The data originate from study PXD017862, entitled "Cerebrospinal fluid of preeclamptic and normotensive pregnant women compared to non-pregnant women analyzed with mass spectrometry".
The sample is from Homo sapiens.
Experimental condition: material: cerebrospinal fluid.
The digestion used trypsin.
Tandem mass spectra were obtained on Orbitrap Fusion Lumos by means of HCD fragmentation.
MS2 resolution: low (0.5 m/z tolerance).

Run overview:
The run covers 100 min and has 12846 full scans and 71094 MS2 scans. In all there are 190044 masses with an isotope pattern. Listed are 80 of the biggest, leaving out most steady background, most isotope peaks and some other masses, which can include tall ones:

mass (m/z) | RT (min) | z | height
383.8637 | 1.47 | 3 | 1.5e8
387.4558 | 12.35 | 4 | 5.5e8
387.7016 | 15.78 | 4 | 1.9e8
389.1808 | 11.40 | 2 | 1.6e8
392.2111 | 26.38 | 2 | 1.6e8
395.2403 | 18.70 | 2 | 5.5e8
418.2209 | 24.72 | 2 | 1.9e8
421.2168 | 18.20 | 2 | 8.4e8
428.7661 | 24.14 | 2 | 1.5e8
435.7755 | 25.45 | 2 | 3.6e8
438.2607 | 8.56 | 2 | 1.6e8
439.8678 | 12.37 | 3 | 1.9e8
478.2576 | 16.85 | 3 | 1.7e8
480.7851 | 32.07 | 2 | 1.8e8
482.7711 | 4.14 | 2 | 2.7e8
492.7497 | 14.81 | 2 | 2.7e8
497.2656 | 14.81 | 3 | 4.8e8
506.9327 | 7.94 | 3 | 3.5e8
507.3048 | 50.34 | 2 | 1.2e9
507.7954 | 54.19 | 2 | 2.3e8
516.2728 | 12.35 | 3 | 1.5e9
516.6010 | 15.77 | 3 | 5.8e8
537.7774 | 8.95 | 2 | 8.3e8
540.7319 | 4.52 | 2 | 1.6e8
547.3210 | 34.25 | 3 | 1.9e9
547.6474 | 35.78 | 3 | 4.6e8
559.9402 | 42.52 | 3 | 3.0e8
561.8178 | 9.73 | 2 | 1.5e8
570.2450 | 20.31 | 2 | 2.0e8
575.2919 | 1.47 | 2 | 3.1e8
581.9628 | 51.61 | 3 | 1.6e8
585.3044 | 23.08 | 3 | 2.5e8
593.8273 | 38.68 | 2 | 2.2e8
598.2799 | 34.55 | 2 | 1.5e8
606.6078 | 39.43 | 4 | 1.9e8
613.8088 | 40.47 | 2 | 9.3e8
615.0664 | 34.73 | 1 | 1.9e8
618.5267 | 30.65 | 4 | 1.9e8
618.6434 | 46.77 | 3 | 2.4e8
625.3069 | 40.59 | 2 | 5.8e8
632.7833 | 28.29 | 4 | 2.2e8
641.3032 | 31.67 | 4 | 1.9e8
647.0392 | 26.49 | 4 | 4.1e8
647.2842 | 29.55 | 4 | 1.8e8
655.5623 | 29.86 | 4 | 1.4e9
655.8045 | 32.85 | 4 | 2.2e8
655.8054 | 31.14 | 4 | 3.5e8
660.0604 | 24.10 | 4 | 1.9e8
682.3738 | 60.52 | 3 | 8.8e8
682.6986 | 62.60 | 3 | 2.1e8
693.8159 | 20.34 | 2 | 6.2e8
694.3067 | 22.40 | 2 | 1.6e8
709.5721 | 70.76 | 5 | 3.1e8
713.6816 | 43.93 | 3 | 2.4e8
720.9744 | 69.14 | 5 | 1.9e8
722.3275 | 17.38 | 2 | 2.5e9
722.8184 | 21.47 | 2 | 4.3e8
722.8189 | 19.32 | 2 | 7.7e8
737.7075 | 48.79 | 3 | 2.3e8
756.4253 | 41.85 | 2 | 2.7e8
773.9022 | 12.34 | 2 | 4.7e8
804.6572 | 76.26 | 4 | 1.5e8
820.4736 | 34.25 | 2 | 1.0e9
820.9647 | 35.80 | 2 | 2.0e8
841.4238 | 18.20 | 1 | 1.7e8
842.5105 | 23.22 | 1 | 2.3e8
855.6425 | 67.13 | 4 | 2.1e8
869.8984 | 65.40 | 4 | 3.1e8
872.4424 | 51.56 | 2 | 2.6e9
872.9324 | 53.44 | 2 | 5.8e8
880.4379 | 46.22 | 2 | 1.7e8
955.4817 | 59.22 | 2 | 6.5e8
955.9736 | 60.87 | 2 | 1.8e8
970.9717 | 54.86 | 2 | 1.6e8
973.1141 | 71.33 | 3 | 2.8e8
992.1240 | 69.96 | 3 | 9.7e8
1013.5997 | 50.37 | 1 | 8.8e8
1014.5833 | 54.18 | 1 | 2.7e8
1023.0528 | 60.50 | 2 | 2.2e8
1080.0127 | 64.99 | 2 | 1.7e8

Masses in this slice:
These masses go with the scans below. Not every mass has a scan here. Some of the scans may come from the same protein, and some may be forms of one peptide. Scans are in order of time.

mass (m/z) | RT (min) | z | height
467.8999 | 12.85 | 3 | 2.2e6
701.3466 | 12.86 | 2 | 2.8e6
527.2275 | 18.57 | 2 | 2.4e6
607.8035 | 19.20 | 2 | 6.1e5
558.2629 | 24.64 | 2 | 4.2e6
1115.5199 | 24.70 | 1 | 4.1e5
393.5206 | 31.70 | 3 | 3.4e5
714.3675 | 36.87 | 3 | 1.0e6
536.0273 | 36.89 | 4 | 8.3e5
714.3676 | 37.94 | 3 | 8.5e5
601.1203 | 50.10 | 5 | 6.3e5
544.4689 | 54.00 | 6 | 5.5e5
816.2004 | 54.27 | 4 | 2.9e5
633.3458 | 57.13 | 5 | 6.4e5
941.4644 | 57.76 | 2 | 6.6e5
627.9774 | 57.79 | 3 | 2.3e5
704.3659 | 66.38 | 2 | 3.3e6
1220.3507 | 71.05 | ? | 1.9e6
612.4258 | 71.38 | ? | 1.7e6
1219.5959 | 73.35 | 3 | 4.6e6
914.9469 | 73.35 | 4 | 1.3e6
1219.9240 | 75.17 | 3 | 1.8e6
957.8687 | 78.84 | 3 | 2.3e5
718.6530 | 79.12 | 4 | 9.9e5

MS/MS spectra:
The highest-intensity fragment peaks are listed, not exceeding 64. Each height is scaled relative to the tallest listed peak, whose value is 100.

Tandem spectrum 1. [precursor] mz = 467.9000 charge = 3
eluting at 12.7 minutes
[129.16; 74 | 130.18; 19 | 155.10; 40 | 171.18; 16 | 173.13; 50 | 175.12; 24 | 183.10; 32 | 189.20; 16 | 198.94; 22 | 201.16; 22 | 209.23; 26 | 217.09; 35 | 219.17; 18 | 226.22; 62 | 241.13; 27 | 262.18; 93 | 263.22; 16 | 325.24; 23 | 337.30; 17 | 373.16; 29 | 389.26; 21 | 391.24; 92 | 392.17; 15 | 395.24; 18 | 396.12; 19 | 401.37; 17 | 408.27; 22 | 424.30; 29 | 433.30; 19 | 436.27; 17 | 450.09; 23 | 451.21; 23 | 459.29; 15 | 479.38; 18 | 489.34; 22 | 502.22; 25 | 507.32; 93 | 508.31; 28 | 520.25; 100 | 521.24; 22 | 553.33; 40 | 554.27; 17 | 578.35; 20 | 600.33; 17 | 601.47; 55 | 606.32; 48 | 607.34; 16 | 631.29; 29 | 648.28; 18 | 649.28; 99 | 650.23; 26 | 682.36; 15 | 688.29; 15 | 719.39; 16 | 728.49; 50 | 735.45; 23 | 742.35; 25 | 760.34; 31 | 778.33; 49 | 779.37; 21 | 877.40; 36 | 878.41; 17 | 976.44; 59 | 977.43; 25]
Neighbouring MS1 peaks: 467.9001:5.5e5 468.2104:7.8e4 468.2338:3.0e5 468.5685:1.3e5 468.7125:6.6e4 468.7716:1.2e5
Peak labels: 173.13 = a2, 175.12 = y1, 183.10 = b2-H2O, 201.16 = b2, 262.18 = y2, 325.24 = y5 2+, 373.16 = y3-H2O, 391.24 = y3, 392.17 = y3 isotope, 408.27 = b4-H2O, 502.22 = y4-H2O, 507.32 = b5-H2O, 520.25 = y4, 521.24 = y4 isotope, 601.47 = y10 2+, 631.29 = y5-H2O, 649.28 = y5, 650.23 = y5 isotope, 735.45 = b7-H2O, 778.33 = y6, 779.37 = y6 isotope, 877.40 = y7, 878.41 = y7 isotope, 976.44 = y8, 977.43 = y8 isotope
Proposed peptide: EAPKVVEEQ(+0.98)ESR
Chance of being right: 99%

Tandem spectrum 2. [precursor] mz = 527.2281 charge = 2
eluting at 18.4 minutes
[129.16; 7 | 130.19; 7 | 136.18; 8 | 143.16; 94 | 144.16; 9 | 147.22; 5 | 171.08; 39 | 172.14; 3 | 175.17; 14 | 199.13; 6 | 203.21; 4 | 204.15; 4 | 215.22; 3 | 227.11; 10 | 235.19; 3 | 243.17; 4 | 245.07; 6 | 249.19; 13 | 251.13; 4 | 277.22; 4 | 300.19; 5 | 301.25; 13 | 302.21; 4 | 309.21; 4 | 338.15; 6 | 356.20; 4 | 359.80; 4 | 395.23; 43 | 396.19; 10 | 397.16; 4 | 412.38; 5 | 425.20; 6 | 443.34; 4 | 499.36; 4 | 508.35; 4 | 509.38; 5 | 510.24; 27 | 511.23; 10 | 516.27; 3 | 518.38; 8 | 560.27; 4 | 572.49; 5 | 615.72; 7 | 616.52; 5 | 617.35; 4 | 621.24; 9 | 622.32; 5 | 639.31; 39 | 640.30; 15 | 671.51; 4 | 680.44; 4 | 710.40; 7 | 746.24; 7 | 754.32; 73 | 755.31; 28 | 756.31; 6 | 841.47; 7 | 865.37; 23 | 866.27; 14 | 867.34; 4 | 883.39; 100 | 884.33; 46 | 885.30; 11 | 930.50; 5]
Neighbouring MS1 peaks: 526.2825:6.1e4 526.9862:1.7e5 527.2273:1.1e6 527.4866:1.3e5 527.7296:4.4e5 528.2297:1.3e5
Peak labels: 136.18 = imm(Y), 143.16 = a2, 171.08 = b2, 175.17 = y1, 300.19 = b3, 338.15 = y2, 395.23 = y3, 396.19 = y3 isotope, 510.24 = y4, 511.23 = y4 isotope, 516.27 = a5, 621.24 = y5-H2O, 639.31 = y5, 640.30 = y5 isotope, 754.32 = y6, 755.31 = y6 isotope, 865.37 = y7-H2O, 866.27 = y7-H2O isotope, 883.39 = y7, 884.33 = y7 isotope
Proposed peptide: GLQ(+0.98)DEDGYR
Chance of being right: 90%

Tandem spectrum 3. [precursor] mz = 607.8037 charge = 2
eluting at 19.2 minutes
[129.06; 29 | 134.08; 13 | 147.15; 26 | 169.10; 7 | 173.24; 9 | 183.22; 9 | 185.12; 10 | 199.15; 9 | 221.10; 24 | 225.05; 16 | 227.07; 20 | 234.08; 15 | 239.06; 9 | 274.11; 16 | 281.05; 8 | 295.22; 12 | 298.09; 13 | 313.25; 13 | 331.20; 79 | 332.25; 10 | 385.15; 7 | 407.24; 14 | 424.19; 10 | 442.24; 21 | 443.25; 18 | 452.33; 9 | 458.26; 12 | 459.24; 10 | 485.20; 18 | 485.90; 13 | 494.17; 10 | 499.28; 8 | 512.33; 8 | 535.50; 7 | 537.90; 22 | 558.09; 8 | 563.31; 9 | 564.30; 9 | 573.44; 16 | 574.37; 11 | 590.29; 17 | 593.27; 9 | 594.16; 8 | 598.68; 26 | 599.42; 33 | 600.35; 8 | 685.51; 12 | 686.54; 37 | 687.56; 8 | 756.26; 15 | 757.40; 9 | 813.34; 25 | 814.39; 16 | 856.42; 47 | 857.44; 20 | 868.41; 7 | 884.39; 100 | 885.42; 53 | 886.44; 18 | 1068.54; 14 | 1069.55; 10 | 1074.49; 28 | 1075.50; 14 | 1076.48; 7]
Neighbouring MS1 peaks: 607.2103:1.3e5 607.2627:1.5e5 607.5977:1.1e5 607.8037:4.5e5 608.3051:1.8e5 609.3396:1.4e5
Peak labels: 129.06 = a1 or y1-H2O, 147.15 = y1, 234.08 = y2, 331.20 = y3, 442.24 = y5-NH3, 459.24 = y5, 593.27 = b5, 598.68 = prec-H2O 2+, 756.26 = b6, 757.40 = b6 isotope, 813.34 = b7, 814.39 = b7 isotope, 856.42 = a8, 868.41 = y8, 884.39 = b8, 885.42 = b8 isotope, 1068.54 = b10, 1069.55 = b10 isotope
Proposed peptide: RCSVFYGAPSK
Chance of being right: 99%

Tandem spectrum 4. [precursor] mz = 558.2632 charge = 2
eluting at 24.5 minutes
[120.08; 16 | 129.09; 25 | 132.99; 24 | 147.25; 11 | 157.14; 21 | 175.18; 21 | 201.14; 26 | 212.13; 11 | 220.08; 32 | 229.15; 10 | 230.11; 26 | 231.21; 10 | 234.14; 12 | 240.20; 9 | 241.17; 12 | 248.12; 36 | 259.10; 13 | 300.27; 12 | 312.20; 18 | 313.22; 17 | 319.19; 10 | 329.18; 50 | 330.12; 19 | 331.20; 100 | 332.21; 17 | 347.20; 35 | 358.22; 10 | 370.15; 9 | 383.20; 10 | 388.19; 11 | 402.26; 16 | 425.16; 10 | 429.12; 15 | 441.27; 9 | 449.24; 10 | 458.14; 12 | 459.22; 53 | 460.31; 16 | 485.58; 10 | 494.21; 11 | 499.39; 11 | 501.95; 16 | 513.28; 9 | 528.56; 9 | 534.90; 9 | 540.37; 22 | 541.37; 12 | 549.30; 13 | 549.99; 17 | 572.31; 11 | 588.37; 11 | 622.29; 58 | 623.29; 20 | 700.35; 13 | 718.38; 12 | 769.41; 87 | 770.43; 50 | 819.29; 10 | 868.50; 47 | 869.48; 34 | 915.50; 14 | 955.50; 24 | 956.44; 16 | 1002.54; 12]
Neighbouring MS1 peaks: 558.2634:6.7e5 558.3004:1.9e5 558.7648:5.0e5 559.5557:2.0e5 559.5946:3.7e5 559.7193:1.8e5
Compared with scan 3, the neutral mass is about 99.08 Da lighter. The peaks in common include scan 3's y1, y2, y3, y5 and y8. Shifted by that mass: scan 3's b5 to 494.21 (b4 here).
Peak labels: 120.08 = imm(F), 129.09 = y1-H2O, 132.99 = a1, 147.25 = y1, 220.08 = a2, 230.11 = b2-H2O, 234.14 = y2, 248.12 = b2, 319.19 = a3, 329.18 = b3-H2O, 331.20 = y3, 347.20 = b3, 402.26 = y4, 441.27 = y5-H2O, 459.22 = y5, 460.31 = y5 isotope, 494.21 = b4, 549.30 = prec-H2O 2+, 622.29 = y6, 623.29 = y6 isotope, 769.41 = y7, 770.43 = y7 isotope, 868.50 = y8, 955.50 = y9, 956.44 = y9 isotope
Proposed peptide: C(+57.02)SVFYGAPSK
Chance of being right: 99%

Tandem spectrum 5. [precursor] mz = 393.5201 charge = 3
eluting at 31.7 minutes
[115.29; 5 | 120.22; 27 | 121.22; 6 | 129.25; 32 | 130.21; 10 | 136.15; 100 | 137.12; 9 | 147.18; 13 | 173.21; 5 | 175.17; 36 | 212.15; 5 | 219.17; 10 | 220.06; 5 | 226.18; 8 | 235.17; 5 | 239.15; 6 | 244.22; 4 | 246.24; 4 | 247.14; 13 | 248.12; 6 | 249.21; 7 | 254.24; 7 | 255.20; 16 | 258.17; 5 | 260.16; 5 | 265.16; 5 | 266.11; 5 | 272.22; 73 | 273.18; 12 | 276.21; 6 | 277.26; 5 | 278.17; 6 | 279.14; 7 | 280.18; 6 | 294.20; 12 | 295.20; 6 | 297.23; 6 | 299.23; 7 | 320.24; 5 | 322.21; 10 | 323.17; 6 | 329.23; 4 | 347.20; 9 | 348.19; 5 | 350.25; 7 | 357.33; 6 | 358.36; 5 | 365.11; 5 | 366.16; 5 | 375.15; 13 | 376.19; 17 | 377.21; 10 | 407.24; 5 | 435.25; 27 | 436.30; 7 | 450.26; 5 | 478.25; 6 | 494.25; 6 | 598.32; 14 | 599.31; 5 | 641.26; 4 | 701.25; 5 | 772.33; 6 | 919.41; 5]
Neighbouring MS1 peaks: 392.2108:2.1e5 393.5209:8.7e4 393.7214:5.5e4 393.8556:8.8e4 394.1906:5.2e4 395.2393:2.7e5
Peak labels: 120.22 = imm(F), 136.15 = imm(Y), 175.17 = y1, 255.20 = y2-NH3, 260.16 = b2, 272.22 = y2, 407.24 = b3, 435.25 = y3, 436.30 = y3 isotope, 478.25 = b4, 598.32 = y4, 599.31 = y4 isotope, 701.25 = y5, 772.33 = y6, 919.41 = y7
Proposed peptide: MKFACYYPR
Chance of being right: 99%

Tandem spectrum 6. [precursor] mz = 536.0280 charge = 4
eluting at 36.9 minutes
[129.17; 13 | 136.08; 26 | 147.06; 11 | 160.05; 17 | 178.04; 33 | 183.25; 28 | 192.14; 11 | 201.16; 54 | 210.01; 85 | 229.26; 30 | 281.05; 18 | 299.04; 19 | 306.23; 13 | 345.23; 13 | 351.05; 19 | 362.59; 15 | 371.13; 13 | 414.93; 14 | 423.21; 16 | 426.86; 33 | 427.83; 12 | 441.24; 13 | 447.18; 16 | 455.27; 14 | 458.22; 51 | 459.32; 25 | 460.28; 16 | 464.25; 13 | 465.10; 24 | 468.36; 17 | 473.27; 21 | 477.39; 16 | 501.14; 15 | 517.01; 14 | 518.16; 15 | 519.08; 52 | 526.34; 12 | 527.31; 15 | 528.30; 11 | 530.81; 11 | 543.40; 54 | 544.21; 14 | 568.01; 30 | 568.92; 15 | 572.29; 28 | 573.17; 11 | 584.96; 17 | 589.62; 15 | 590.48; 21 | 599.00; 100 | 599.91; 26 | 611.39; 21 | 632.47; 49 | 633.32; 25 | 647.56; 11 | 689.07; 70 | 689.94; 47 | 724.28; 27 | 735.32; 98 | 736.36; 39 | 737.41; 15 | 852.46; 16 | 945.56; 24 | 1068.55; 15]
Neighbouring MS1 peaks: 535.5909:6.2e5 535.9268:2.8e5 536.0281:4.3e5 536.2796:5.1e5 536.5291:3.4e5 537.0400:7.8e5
Peak labels: 129.17 = a1, 136.08 = imm(Y), 306.23 = b5 2+, 426.86 = b7 2+, 441.24 = y4-NH3, 458.22 = y4, 464.25 = b4, 473.27 = y8 2+, 477.39 = b8 2+, 572.29 = y5, 573.17 = y5 isotope, 599.00 = b10 2+, 611.39 = b5, 647.56 = b11 2+, 735.32 = y6, 736.36 = y6 isotope, 852.46 = b7, 945.56 = y8, 1068.55 = b9
Proposed peptide: RGHLFLQTDQPIYNPGQ(+0.98)R
Chance of being right: 95%

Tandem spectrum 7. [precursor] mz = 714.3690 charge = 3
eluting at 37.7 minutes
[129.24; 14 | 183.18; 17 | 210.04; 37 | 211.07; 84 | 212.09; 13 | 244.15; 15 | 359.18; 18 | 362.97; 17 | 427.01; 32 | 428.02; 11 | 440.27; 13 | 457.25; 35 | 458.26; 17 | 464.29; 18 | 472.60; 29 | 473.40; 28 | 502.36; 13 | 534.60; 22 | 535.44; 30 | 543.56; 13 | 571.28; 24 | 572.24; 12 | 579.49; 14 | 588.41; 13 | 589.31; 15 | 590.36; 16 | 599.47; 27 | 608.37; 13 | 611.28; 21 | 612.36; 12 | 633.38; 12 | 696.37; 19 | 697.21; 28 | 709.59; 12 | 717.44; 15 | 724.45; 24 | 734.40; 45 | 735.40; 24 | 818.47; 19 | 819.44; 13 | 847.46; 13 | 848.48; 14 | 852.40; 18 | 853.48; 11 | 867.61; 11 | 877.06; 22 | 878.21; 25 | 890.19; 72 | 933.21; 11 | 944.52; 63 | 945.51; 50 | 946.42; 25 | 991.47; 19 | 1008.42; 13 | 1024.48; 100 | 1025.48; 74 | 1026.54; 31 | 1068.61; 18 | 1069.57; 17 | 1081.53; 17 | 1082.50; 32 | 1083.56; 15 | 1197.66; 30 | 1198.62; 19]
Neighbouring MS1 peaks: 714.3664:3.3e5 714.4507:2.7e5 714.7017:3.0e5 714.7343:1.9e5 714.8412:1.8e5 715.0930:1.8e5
The same neutral mass as scan 6, at another charge. A modification may sit on another residue here, which would move the fragments between the two sites. The peaks in common include scan 6's b4, b5 and b10 2+.
Peak labels: 362.97 = b6 2+, 440.27 = y4-NH3, 457.25 = y4, 464.29 = b4, 535.44 = b9 2+, 571.28 = y5, 572.24 = y5 isotope, 590.36 = b10-H2O 2+, 599.47 = b10 2+, 611.28 = b5, 709.59 = y12 2+, 724.45 = b6, 734.40 = y6, 735.40 = y6 isotope, 847.46 = y7, 944.52 = y8, 1197.66 = b10, 1198.62 = b10 isotope
Proposed peptide: RGHLFLQ(+0.98)TDQPIYNPGQR
Chance of being right: 65%
Runners-up: RGHLFLQTDQ(+0.98)PIYNPGQR, 30%

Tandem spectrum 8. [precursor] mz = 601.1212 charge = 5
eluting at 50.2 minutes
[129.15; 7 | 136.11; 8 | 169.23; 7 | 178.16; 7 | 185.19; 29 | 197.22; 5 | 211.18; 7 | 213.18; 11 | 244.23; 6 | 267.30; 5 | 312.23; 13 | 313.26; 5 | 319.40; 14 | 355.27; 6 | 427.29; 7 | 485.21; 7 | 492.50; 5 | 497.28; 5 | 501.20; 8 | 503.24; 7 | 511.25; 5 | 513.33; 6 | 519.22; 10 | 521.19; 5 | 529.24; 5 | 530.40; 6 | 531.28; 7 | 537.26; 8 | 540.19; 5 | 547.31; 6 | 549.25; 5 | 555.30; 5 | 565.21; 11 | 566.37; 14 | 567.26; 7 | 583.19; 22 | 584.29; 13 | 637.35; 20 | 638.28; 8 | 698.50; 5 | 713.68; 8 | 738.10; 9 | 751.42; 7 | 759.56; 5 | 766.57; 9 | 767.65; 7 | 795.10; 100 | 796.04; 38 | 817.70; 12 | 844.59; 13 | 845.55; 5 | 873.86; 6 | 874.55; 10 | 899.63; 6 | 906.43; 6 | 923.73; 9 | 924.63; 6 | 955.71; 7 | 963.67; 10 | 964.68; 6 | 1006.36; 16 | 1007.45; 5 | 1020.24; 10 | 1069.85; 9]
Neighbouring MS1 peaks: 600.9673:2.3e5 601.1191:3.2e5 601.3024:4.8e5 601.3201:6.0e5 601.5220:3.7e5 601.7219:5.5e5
Peak labels: 136.11 = imm(Y), 185.19 = a2, 213.18 = b2, 312.23 = y2, 319.40 = y5 2+, 497.28 = y8 2+, 540.19 = y4, 566.37 = b5-H2O, 583.19 = b15 3+, 637.35 = y5, 638.28 = y5 isotope, 713.68 = b18 3+, 751.42 = y6, 817.70 = b14 2+, 923.73 = b16 2+, 1069.85 = b18 2+
Proposed peptide: VLQ(+0.98)IEKEGAIHREELVYELNPLDHR
Chance of being right: 85%
Runners-up: anything else, 15%

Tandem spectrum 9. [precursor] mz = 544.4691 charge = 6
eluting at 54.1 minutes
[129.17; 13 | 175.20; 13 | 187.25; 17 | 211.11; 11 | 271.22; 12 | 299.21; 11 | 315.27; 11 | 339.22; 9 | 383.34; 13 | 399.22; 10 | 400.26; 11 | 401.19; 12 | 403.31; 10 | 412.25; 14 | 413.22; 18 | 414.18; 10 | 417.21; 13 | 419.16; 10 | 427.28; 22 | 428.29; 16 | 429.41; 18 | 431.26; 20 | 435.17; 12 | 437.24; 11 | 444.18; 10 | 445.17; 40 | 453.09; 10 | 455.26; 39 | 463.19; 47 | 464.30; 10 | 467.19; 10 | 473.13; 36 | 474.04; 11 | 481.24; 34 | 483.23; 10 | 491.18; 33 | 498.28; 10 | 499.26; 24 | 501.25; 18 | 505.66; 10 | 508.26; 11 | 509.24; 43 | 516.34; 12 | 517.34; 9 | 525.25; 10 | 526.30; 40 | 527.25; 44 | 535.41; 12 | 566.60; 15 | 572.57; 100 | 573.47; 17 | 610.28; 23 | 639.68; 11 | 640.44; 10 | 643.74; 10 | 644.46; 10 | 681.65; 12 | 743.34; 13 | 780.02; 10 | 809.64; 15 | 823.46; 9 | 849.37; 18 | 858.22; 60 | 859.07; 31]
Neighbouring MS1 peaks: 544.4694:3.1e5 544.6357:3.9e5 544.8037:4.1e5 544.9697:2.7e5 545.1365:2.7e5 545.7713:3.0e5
Peak labels: 175.20 = y1, 339.22 = b4-H2O, 400.26 = y3-H2O or a5, 401.19 = y3-NH3, 498.28 = y4-NH3, 525.25 = b6, 809.64 = y13 2+, 823.46 = b9, 858.22 = y14 2+
Proposed peptide: IAGDAPLQGVLGGALTIPCHVHYLRPPPSRR
Chance of being right: 90%

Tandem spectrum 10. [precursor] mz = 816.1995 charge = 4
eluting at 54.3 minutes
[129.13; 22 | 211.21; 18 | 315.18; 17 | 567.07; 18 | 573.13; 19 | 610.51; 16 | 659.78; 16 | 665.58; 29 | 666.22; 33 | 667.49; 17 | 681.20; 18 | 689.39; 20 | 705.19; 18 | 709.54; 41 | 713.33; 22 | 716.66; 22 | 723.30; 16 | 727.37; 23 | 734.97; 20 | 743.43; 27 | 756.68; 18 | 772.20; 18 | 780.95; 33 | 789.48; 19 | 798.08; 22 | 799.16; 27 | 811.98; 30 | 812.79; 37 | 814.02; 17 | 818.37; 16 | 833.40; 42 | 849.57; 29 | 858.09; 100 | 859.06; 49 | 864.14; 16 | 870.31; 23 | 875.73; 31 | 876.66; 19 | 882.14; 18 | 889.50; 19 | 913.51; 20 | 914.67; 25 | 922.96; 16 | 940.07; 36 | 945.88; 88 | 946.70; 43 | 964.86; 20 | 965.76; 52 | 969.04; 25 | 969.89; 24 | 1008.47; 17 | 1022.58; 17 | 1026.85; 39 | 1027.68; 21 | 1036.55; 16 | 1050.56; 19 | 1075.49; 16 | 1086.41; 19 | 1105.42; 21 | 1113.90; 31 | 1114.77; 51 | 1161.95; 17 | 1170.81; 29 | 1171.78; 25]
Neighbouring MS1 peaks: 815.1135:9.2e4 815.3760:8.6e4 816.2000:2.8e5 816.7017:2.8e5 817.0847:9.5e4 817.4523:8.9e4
Peak labels: 667.49 = b15 2+, 689.39 = y11 2+, 705.19 = y18 3+, 709.54 = y6, 780.95 = y21 3+, 811.98 = prec-H2O 4+, 858.09 = y14 2+, 875.73 = y24 3+, 913.51 = y25 3+, 914.67 = y15 2+, 945.88 = y26 3+, 1026.85 = y29 3+, 1050.56 = y30 3+, 1075.49 = b12-NH3, 1113.90 = y20 2+, 1170.81 = y21 2+
Proposed peptide: IAGDAPLQGVLGGALTIPCHVHYLRPPPSRR
Chance of being right: 99%

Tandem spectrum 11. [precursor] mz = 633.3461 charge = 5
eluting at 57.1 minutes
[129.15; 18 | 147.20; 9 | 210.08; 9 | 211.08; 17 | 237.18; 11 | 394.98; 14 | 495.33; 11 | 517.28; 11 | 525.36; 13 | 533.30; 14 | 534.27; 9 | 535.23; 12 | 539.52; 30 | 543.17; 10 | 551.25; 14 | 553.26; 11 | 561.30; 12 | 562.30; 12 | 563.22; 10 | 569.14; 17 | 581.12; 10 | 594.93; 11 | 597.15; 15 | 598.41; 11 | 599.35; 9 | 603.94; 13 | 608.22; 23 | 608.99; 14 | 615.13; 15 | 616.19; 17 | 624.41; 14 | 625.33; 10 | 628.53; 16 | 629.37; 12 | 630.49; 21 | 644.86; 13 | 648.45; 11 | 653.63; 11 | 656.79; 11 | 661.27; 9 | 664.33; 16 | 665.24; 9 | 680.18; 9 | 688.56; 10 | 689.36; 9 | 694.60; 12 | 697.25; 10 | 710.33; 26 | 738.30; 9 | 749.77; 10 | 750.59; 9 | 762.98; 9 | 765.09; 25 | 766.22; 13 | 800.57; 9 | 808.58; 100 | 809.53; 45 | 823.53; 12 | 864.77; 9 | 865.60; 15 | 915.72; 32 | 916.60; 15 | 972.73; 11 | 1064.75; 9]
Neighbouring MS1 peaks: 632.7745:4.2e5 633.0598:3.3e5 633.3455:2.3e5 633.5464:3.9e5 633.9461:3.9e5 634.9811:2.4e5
Peak labels: 525.36 = b6, 553.26 = y5, 710.33 = y19 3+, 808.58 = y13 2+, 915.72 = y15 2+, 1064.75 = y19 2+
Proposed peptide: IAGDAPLQGVLGGALTIPC(+57.02)HVHYLRPPPSR
Chance of being right: 90%

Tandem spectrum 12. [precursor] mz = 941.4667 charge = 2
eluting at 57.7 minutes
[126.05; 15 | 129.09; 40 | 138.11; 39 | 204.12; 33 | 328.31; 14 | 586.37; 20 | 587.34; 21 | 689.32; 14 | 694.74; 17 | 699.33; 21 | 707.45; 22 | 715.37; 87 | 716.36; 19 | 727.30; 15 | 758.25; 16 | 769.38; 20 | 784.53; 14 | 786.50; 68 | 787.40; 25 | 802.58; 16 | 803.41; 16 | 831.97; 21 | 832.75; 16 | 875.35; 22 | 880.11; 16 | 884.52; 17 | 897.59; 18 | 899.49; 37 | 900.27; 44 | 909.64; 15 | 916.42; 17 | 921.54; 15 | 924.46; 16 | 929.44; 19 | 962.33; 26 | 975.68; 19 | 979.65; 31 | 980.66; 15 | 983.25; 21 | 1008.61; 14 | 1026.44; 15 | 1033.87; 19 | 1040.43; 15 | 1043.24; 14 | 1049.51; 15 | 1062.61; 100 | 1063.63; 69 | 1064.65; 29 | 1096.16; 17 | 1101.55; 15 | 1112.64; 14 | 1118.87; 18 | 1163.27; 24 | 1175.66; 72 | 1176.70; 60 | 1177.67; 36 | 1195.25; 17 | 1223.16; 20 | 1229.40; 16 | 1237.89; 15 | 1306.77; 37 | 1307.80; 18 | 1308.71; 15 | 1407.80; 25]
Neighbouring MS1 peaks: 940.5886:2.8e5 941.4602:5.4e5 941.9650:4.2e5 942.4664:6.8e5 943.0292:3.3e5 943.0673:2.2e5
Peak labels: 689.32 = b7-H2O, 715.37 = y7, 716.36 = y7 isotope, 769.38 = y8-NH3, 786.50 = y8, 787.40 = y8 isotope, 899.49 = y9, 1062.61 = y10, 1063.63 = y10 isotope, 1175.66 = y11, 1176.70 = y11 isotope, 1306.77 = y12, 1307.80 = y12 isotope, 1407.80 = y13
Proposed peptide: GCGEQTMIYLAPTLAASR
Chance of being right: 90%

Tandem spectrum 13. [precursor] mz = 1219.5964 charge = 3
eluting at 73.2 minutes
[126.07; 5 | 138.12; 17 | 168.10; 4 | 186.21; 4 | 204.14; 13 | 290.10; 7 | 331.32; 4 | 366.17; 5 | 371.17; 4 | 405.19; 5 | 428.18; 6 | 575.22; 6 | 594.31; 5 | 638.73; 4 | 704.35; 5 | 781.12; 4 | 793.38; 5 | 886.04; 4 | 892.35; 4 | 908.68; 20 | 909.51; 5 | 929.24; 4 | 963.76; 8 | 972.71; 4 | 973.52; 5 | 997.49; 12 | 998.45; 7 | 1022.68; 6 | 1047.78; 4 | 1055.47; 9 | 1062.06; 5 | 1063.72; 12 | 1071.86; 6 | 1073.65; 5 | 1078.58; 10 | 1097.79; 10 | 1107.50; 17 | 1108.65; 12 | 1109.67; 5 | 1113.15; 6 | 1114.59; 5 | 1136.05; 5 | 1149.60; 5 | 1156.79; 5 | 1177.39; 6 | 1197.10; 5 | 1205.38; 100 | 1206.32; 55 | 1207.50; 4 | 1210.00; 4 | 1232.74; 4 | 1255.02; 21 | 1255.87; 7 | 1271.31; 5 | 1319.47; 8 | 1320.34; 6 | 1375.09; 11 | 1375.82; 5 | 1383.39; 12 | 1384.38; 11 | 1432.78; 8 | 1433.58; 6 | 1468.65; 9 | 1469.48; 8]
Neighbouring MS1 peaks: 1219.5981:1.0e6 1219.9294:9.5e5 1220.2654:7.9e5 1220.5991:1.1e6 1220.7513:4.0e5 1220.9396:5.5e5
Peak labels: 290.10 = b2, 331.32 = y2, 371.17 = b3-H2O, 428.18 = b4-H2O, 704.35 = b6-H2O, 781.12 = y12 2+, 793.38 = b7, 892.35 = b8, 908.68 = y15 2+, 972.71 = y16 2+, 997.49 = y7, 998.45 = y7 isotope, 1078.58 = y18 2+, 1107.50 = y19 2+, 1149.60 = b10, 1156.79 = y20 2+, 1205.38 = y21 2+, 1255.02 = y22 2+, 1319.47 = y23 2+, 1383.39 = y24 2+, 1432.78 = y25 2+, 1468.65 = y26 2+
Proposed peptide: EC(+57.02)VGFEAVQEVPVGLVQPASATLYDYYNPERR
Chance of being right: 99%

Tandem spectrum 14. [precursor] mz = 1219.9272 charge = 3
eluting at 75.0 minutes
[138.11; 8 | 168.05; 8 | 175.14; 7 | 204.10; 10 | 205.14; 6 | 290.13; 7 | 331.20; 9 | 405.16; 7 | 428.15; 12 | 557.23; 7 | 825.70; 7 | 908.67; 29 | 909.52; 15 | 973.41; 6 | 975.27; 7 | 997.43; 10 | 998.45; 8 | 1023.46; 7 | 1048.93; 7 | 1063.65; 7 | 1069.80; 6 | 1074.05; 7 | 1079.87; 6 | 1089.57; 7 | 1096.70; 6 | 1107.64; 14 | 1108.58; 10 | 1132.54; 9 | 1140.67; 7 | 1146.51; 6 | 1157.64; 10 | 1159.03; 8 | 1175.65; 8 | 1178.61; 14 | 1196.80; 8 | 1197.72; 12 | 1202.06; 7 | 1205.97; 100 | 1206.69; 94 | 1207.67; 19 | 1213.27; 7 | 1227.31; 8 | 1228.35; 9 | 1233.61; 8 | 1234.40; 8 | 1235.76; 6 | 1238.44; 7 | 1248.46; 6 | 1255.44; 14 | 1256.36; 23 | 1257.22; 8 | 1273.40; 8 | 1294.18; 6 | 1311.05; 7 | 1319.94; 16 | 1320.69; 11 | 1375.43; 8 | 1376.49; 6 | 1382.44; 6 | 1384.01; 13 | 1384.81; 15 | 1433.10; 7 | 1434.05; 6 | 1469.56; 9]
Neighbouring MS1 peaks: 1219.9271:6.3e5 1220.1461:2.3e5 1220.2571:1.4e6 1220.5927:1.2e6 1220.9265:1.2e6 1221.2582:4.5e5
Peak labels: 175.14 = y1, 290.13 = b2, 331.20 = y2, 428.15 = b4-H2O, 557.23 = y4, 908.67 = y15 2+, 997.43 = y7, 1107.64 = y19 2+, 1132.54 = b10-NH3, 1196.80 = y21-H2O 2+, 1205.97 = y21 2+, 1248.46 = b11, 1255.44 = y22 2+, 1319.94 = y23 2+, 1384.01 = y24 2+, 1433.10 = y25 2+
Proposed peptide: EC(+57.02)VGFEAVQEVPVGLVQ(+0.98)PASATLYDYYNPERR
Chance of being right: 45%
Runners-up: EC(+57.02)VGFEAVQEVPVGLVQPASATLYDYYN(+0.98)PERR, 30%; anything else, 25%

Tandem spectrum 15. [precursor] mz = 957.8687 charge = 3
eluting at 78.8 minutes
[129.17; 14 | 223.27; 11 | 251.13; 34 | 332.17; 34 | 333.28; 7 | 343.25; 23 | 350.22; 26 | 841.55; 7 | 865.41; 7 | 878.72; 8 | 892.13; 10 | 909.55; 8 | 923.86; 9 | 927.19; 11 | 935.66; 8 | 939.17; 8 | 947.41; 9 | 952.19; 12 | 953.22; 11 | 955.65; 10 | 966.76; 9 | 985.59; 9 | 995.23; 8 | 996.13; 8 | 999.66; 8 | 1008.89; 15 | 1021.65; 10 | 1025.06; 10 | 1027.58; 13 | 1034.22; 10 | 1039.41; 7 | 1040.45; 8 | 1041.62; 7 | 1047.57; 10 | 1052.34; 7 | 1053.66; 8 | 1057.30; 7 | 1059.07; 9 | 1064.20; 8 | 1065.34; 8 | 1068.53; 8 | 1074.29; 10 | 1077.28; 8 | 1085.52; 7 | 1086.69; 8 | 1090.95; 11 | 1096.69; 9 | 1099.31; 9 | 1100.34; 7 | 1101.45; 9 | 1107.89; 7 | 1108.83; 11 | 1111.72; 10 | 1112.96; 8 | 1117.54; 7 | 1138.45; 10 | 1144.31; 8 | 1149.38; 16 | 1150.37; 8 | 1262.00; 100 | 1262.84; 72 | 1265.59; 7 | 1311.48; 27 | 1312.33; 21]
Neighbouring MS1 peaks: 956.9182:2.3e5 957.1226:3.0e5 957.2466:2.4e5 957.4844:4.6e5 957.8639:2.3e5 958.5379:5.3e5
Peak labels: 129.17 = y1-H2O, 223.27 = a2, 251.13 = b2, 332.17 = b3-H2O, 343.25 = y3, 350.22 = b3, 909.55 = b27 3+, 952.19 = prec-H2O 3+, 999.66 = y11, 1008.89 = b19 2+, 1101.45 = b21 2+, 1149.38 = y22 2+, 1262.00 = y25 2+, 1265.59 = b25 2+, 1311.48 = y26 2+
Proposed peptide: HLVPGAPFLLQALVREMSGSPASGIPVK
Chance of being right: 90%

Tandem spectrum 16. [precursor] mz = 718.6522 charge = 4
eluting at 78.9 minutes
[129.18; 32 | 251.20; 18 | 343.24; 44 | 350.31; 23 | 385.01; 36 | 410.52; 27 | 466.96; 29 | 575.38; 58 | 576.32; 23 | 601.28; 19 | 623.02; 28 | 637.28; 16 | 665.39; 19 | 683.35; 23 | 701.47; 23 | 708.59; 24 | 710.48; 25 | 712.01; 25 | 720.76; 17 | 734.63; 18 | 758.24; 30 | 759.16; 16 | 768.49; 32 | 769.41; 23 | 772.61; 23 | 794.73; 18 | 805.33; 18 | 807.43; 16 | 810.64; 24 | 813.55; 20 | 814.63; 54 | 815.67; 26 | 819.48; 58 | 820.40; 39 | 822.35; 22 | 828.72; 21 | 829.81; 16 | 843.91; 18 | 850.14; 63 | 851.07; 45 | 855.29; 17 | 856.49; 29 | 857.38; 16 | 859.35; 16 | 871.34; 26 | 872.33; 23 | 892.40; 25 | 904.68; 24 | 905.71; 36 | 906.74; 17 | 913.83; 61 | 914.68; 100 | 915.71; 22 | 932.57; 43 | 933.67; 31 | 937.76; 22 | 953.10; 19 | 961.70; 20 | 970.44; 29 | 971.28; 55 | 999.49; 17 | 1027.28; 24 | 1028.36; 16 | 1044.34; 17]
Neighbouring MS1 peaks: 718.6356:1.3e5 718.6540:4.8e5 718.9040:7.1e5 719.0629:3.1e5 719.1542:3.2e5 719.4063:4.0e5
The same neutral mass as scan 15, at another charge and at about the same time. Recurring here: that scan's b2, b3, y3 and y11.
Peak labels: 129.18 = y1-H2O, 251.20 = b2, 343.24 = y3, 350.31 = b3, 385.01 = y8 2+, 410.52 = b8 2+, 575.38 = b6, 576.32 = b6 isotope, 623.02 = b12 2+, 708.59 = y14 2+, 758.24 = y15 2+ or b22 3+, 768.49 = y8, 814.63 = y16 2+, 819.48 = b8, 820.40 = b8 isotope, 850.14 = y17 2+, 913.83 = y18 2+, 932.57 = b9, 933.67 = b9 isotope, 961.70 = y19-H2O 2+, 970.44 = y19 2+, 999.49 = y11, 1027.28 = y20 2+
Proposed peptide: HLVPGAPFLLQALVREMSGSPASGIPVK
Chance of being right: 99%

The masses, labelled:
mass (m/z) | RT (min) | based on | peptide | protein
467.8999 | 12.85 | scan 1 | EAPKVVEEQ(+0.98)ESR | C4B (or a close relative)
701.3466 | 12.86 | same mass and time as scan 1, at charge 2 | EAPKVVEEQ(+0.98)ESR | C4B (or a close relative)
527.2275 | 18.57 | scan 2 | GLQ(+0.98)DEDGYR | C4B (or a close relative)
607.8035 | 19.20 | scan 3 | RCSVFYGAPSK | C4B (or a close relative)
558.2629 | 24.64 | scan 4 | C(+57.02)SVFYGAPSK | C4B (or a close relative)
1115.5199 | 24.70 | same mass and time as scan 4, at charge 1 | C(+57.02)SVFYGAPSK | C4B (or a close relative)
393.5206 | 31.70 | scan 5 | MKFACYYPR | C4B (or a close relative)
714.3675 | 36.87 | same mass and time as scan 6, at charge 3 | RGHLFLQTDQPIYNPGQ(+0.98)R | C4B (or a close relative)
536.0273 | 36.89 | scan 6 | RGHLFLQTDQPIYNPGQ(+0.98)R | C4B (or a close relative)
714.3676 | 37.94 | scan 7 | RGHLFLQ(+0.98)TDQPIYNPGQR (site uncertain) | C4B (or a close relative)
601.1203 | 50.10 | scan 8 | VLQ(+0.98)IEKEGAIHREELVYELNPLDHR | C4B (or a close relative)
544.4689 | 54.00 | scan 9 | IAGDAPLQGVLGGALTIPCHVHYLRPPPSRR | BCAN
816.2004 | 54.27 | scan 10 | IAGDAPLQGVLGGALTIPCHVHYLRPPPSRR | BCAN
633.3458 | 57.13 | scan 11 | IAGDAPLQGVLGGALTIPC(+57.02)HVHYLRPPPSR | BCAN
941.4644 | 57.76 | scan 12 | GCGEQTMIYLAPTLAASR | C4B (or a close relative)
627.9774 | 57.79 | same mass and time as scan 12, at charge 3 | GCGEQTMIYLAPTLAASR | C4B (or a close relative)
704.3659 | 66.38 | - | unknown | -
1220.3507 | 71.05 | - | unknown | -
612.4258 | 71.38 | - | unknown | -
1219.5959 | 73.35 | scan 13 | EC(+57.02)VGFEAVQEVPVGLVQPASATLYDYYNPERR | C4B (or a close relative)
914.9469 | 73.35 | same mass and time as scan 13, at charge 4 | EC(+57.02)VGFEAVQEVPVGLVQPASATLYDYYNPERR | C4B (or a close relative)
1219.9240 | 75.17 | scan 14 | EC(+57.02)VGFEAVQEVPVGLVQ(+0.98)PASATLYDYYNPERR (only a guess) | C4B (or a close relative), if the peptide is right
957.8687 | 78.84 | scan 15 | HLVPGAPFLLQALVREMSGSPASGIPVK | C4B (or a close relative)
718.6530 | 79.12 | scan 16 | HLVPGAPFLLQALVREMSGSPASGIPVK | C4B (or a close relative)

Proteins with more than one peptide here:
- Scans 1, 2, 3, 4, 5, 6, 7, 8, 12, 13, 15 and 16: 10 peptides of Complement C4-B (C4B, P0C0L5). These scans cover residues 138-155, 377-404, 930-954, 1009-1026, 1454-1465, 1534-1575 and 1605-1622 of its 1744 residues. Each could also come from a close relative. Scan 14 may belong here too.
- Scans 9, 10 and 11: 2 peptides of Brevican core protein (BCAN, Q96GW7). These scans cover residues 39-69 of its 911 residues.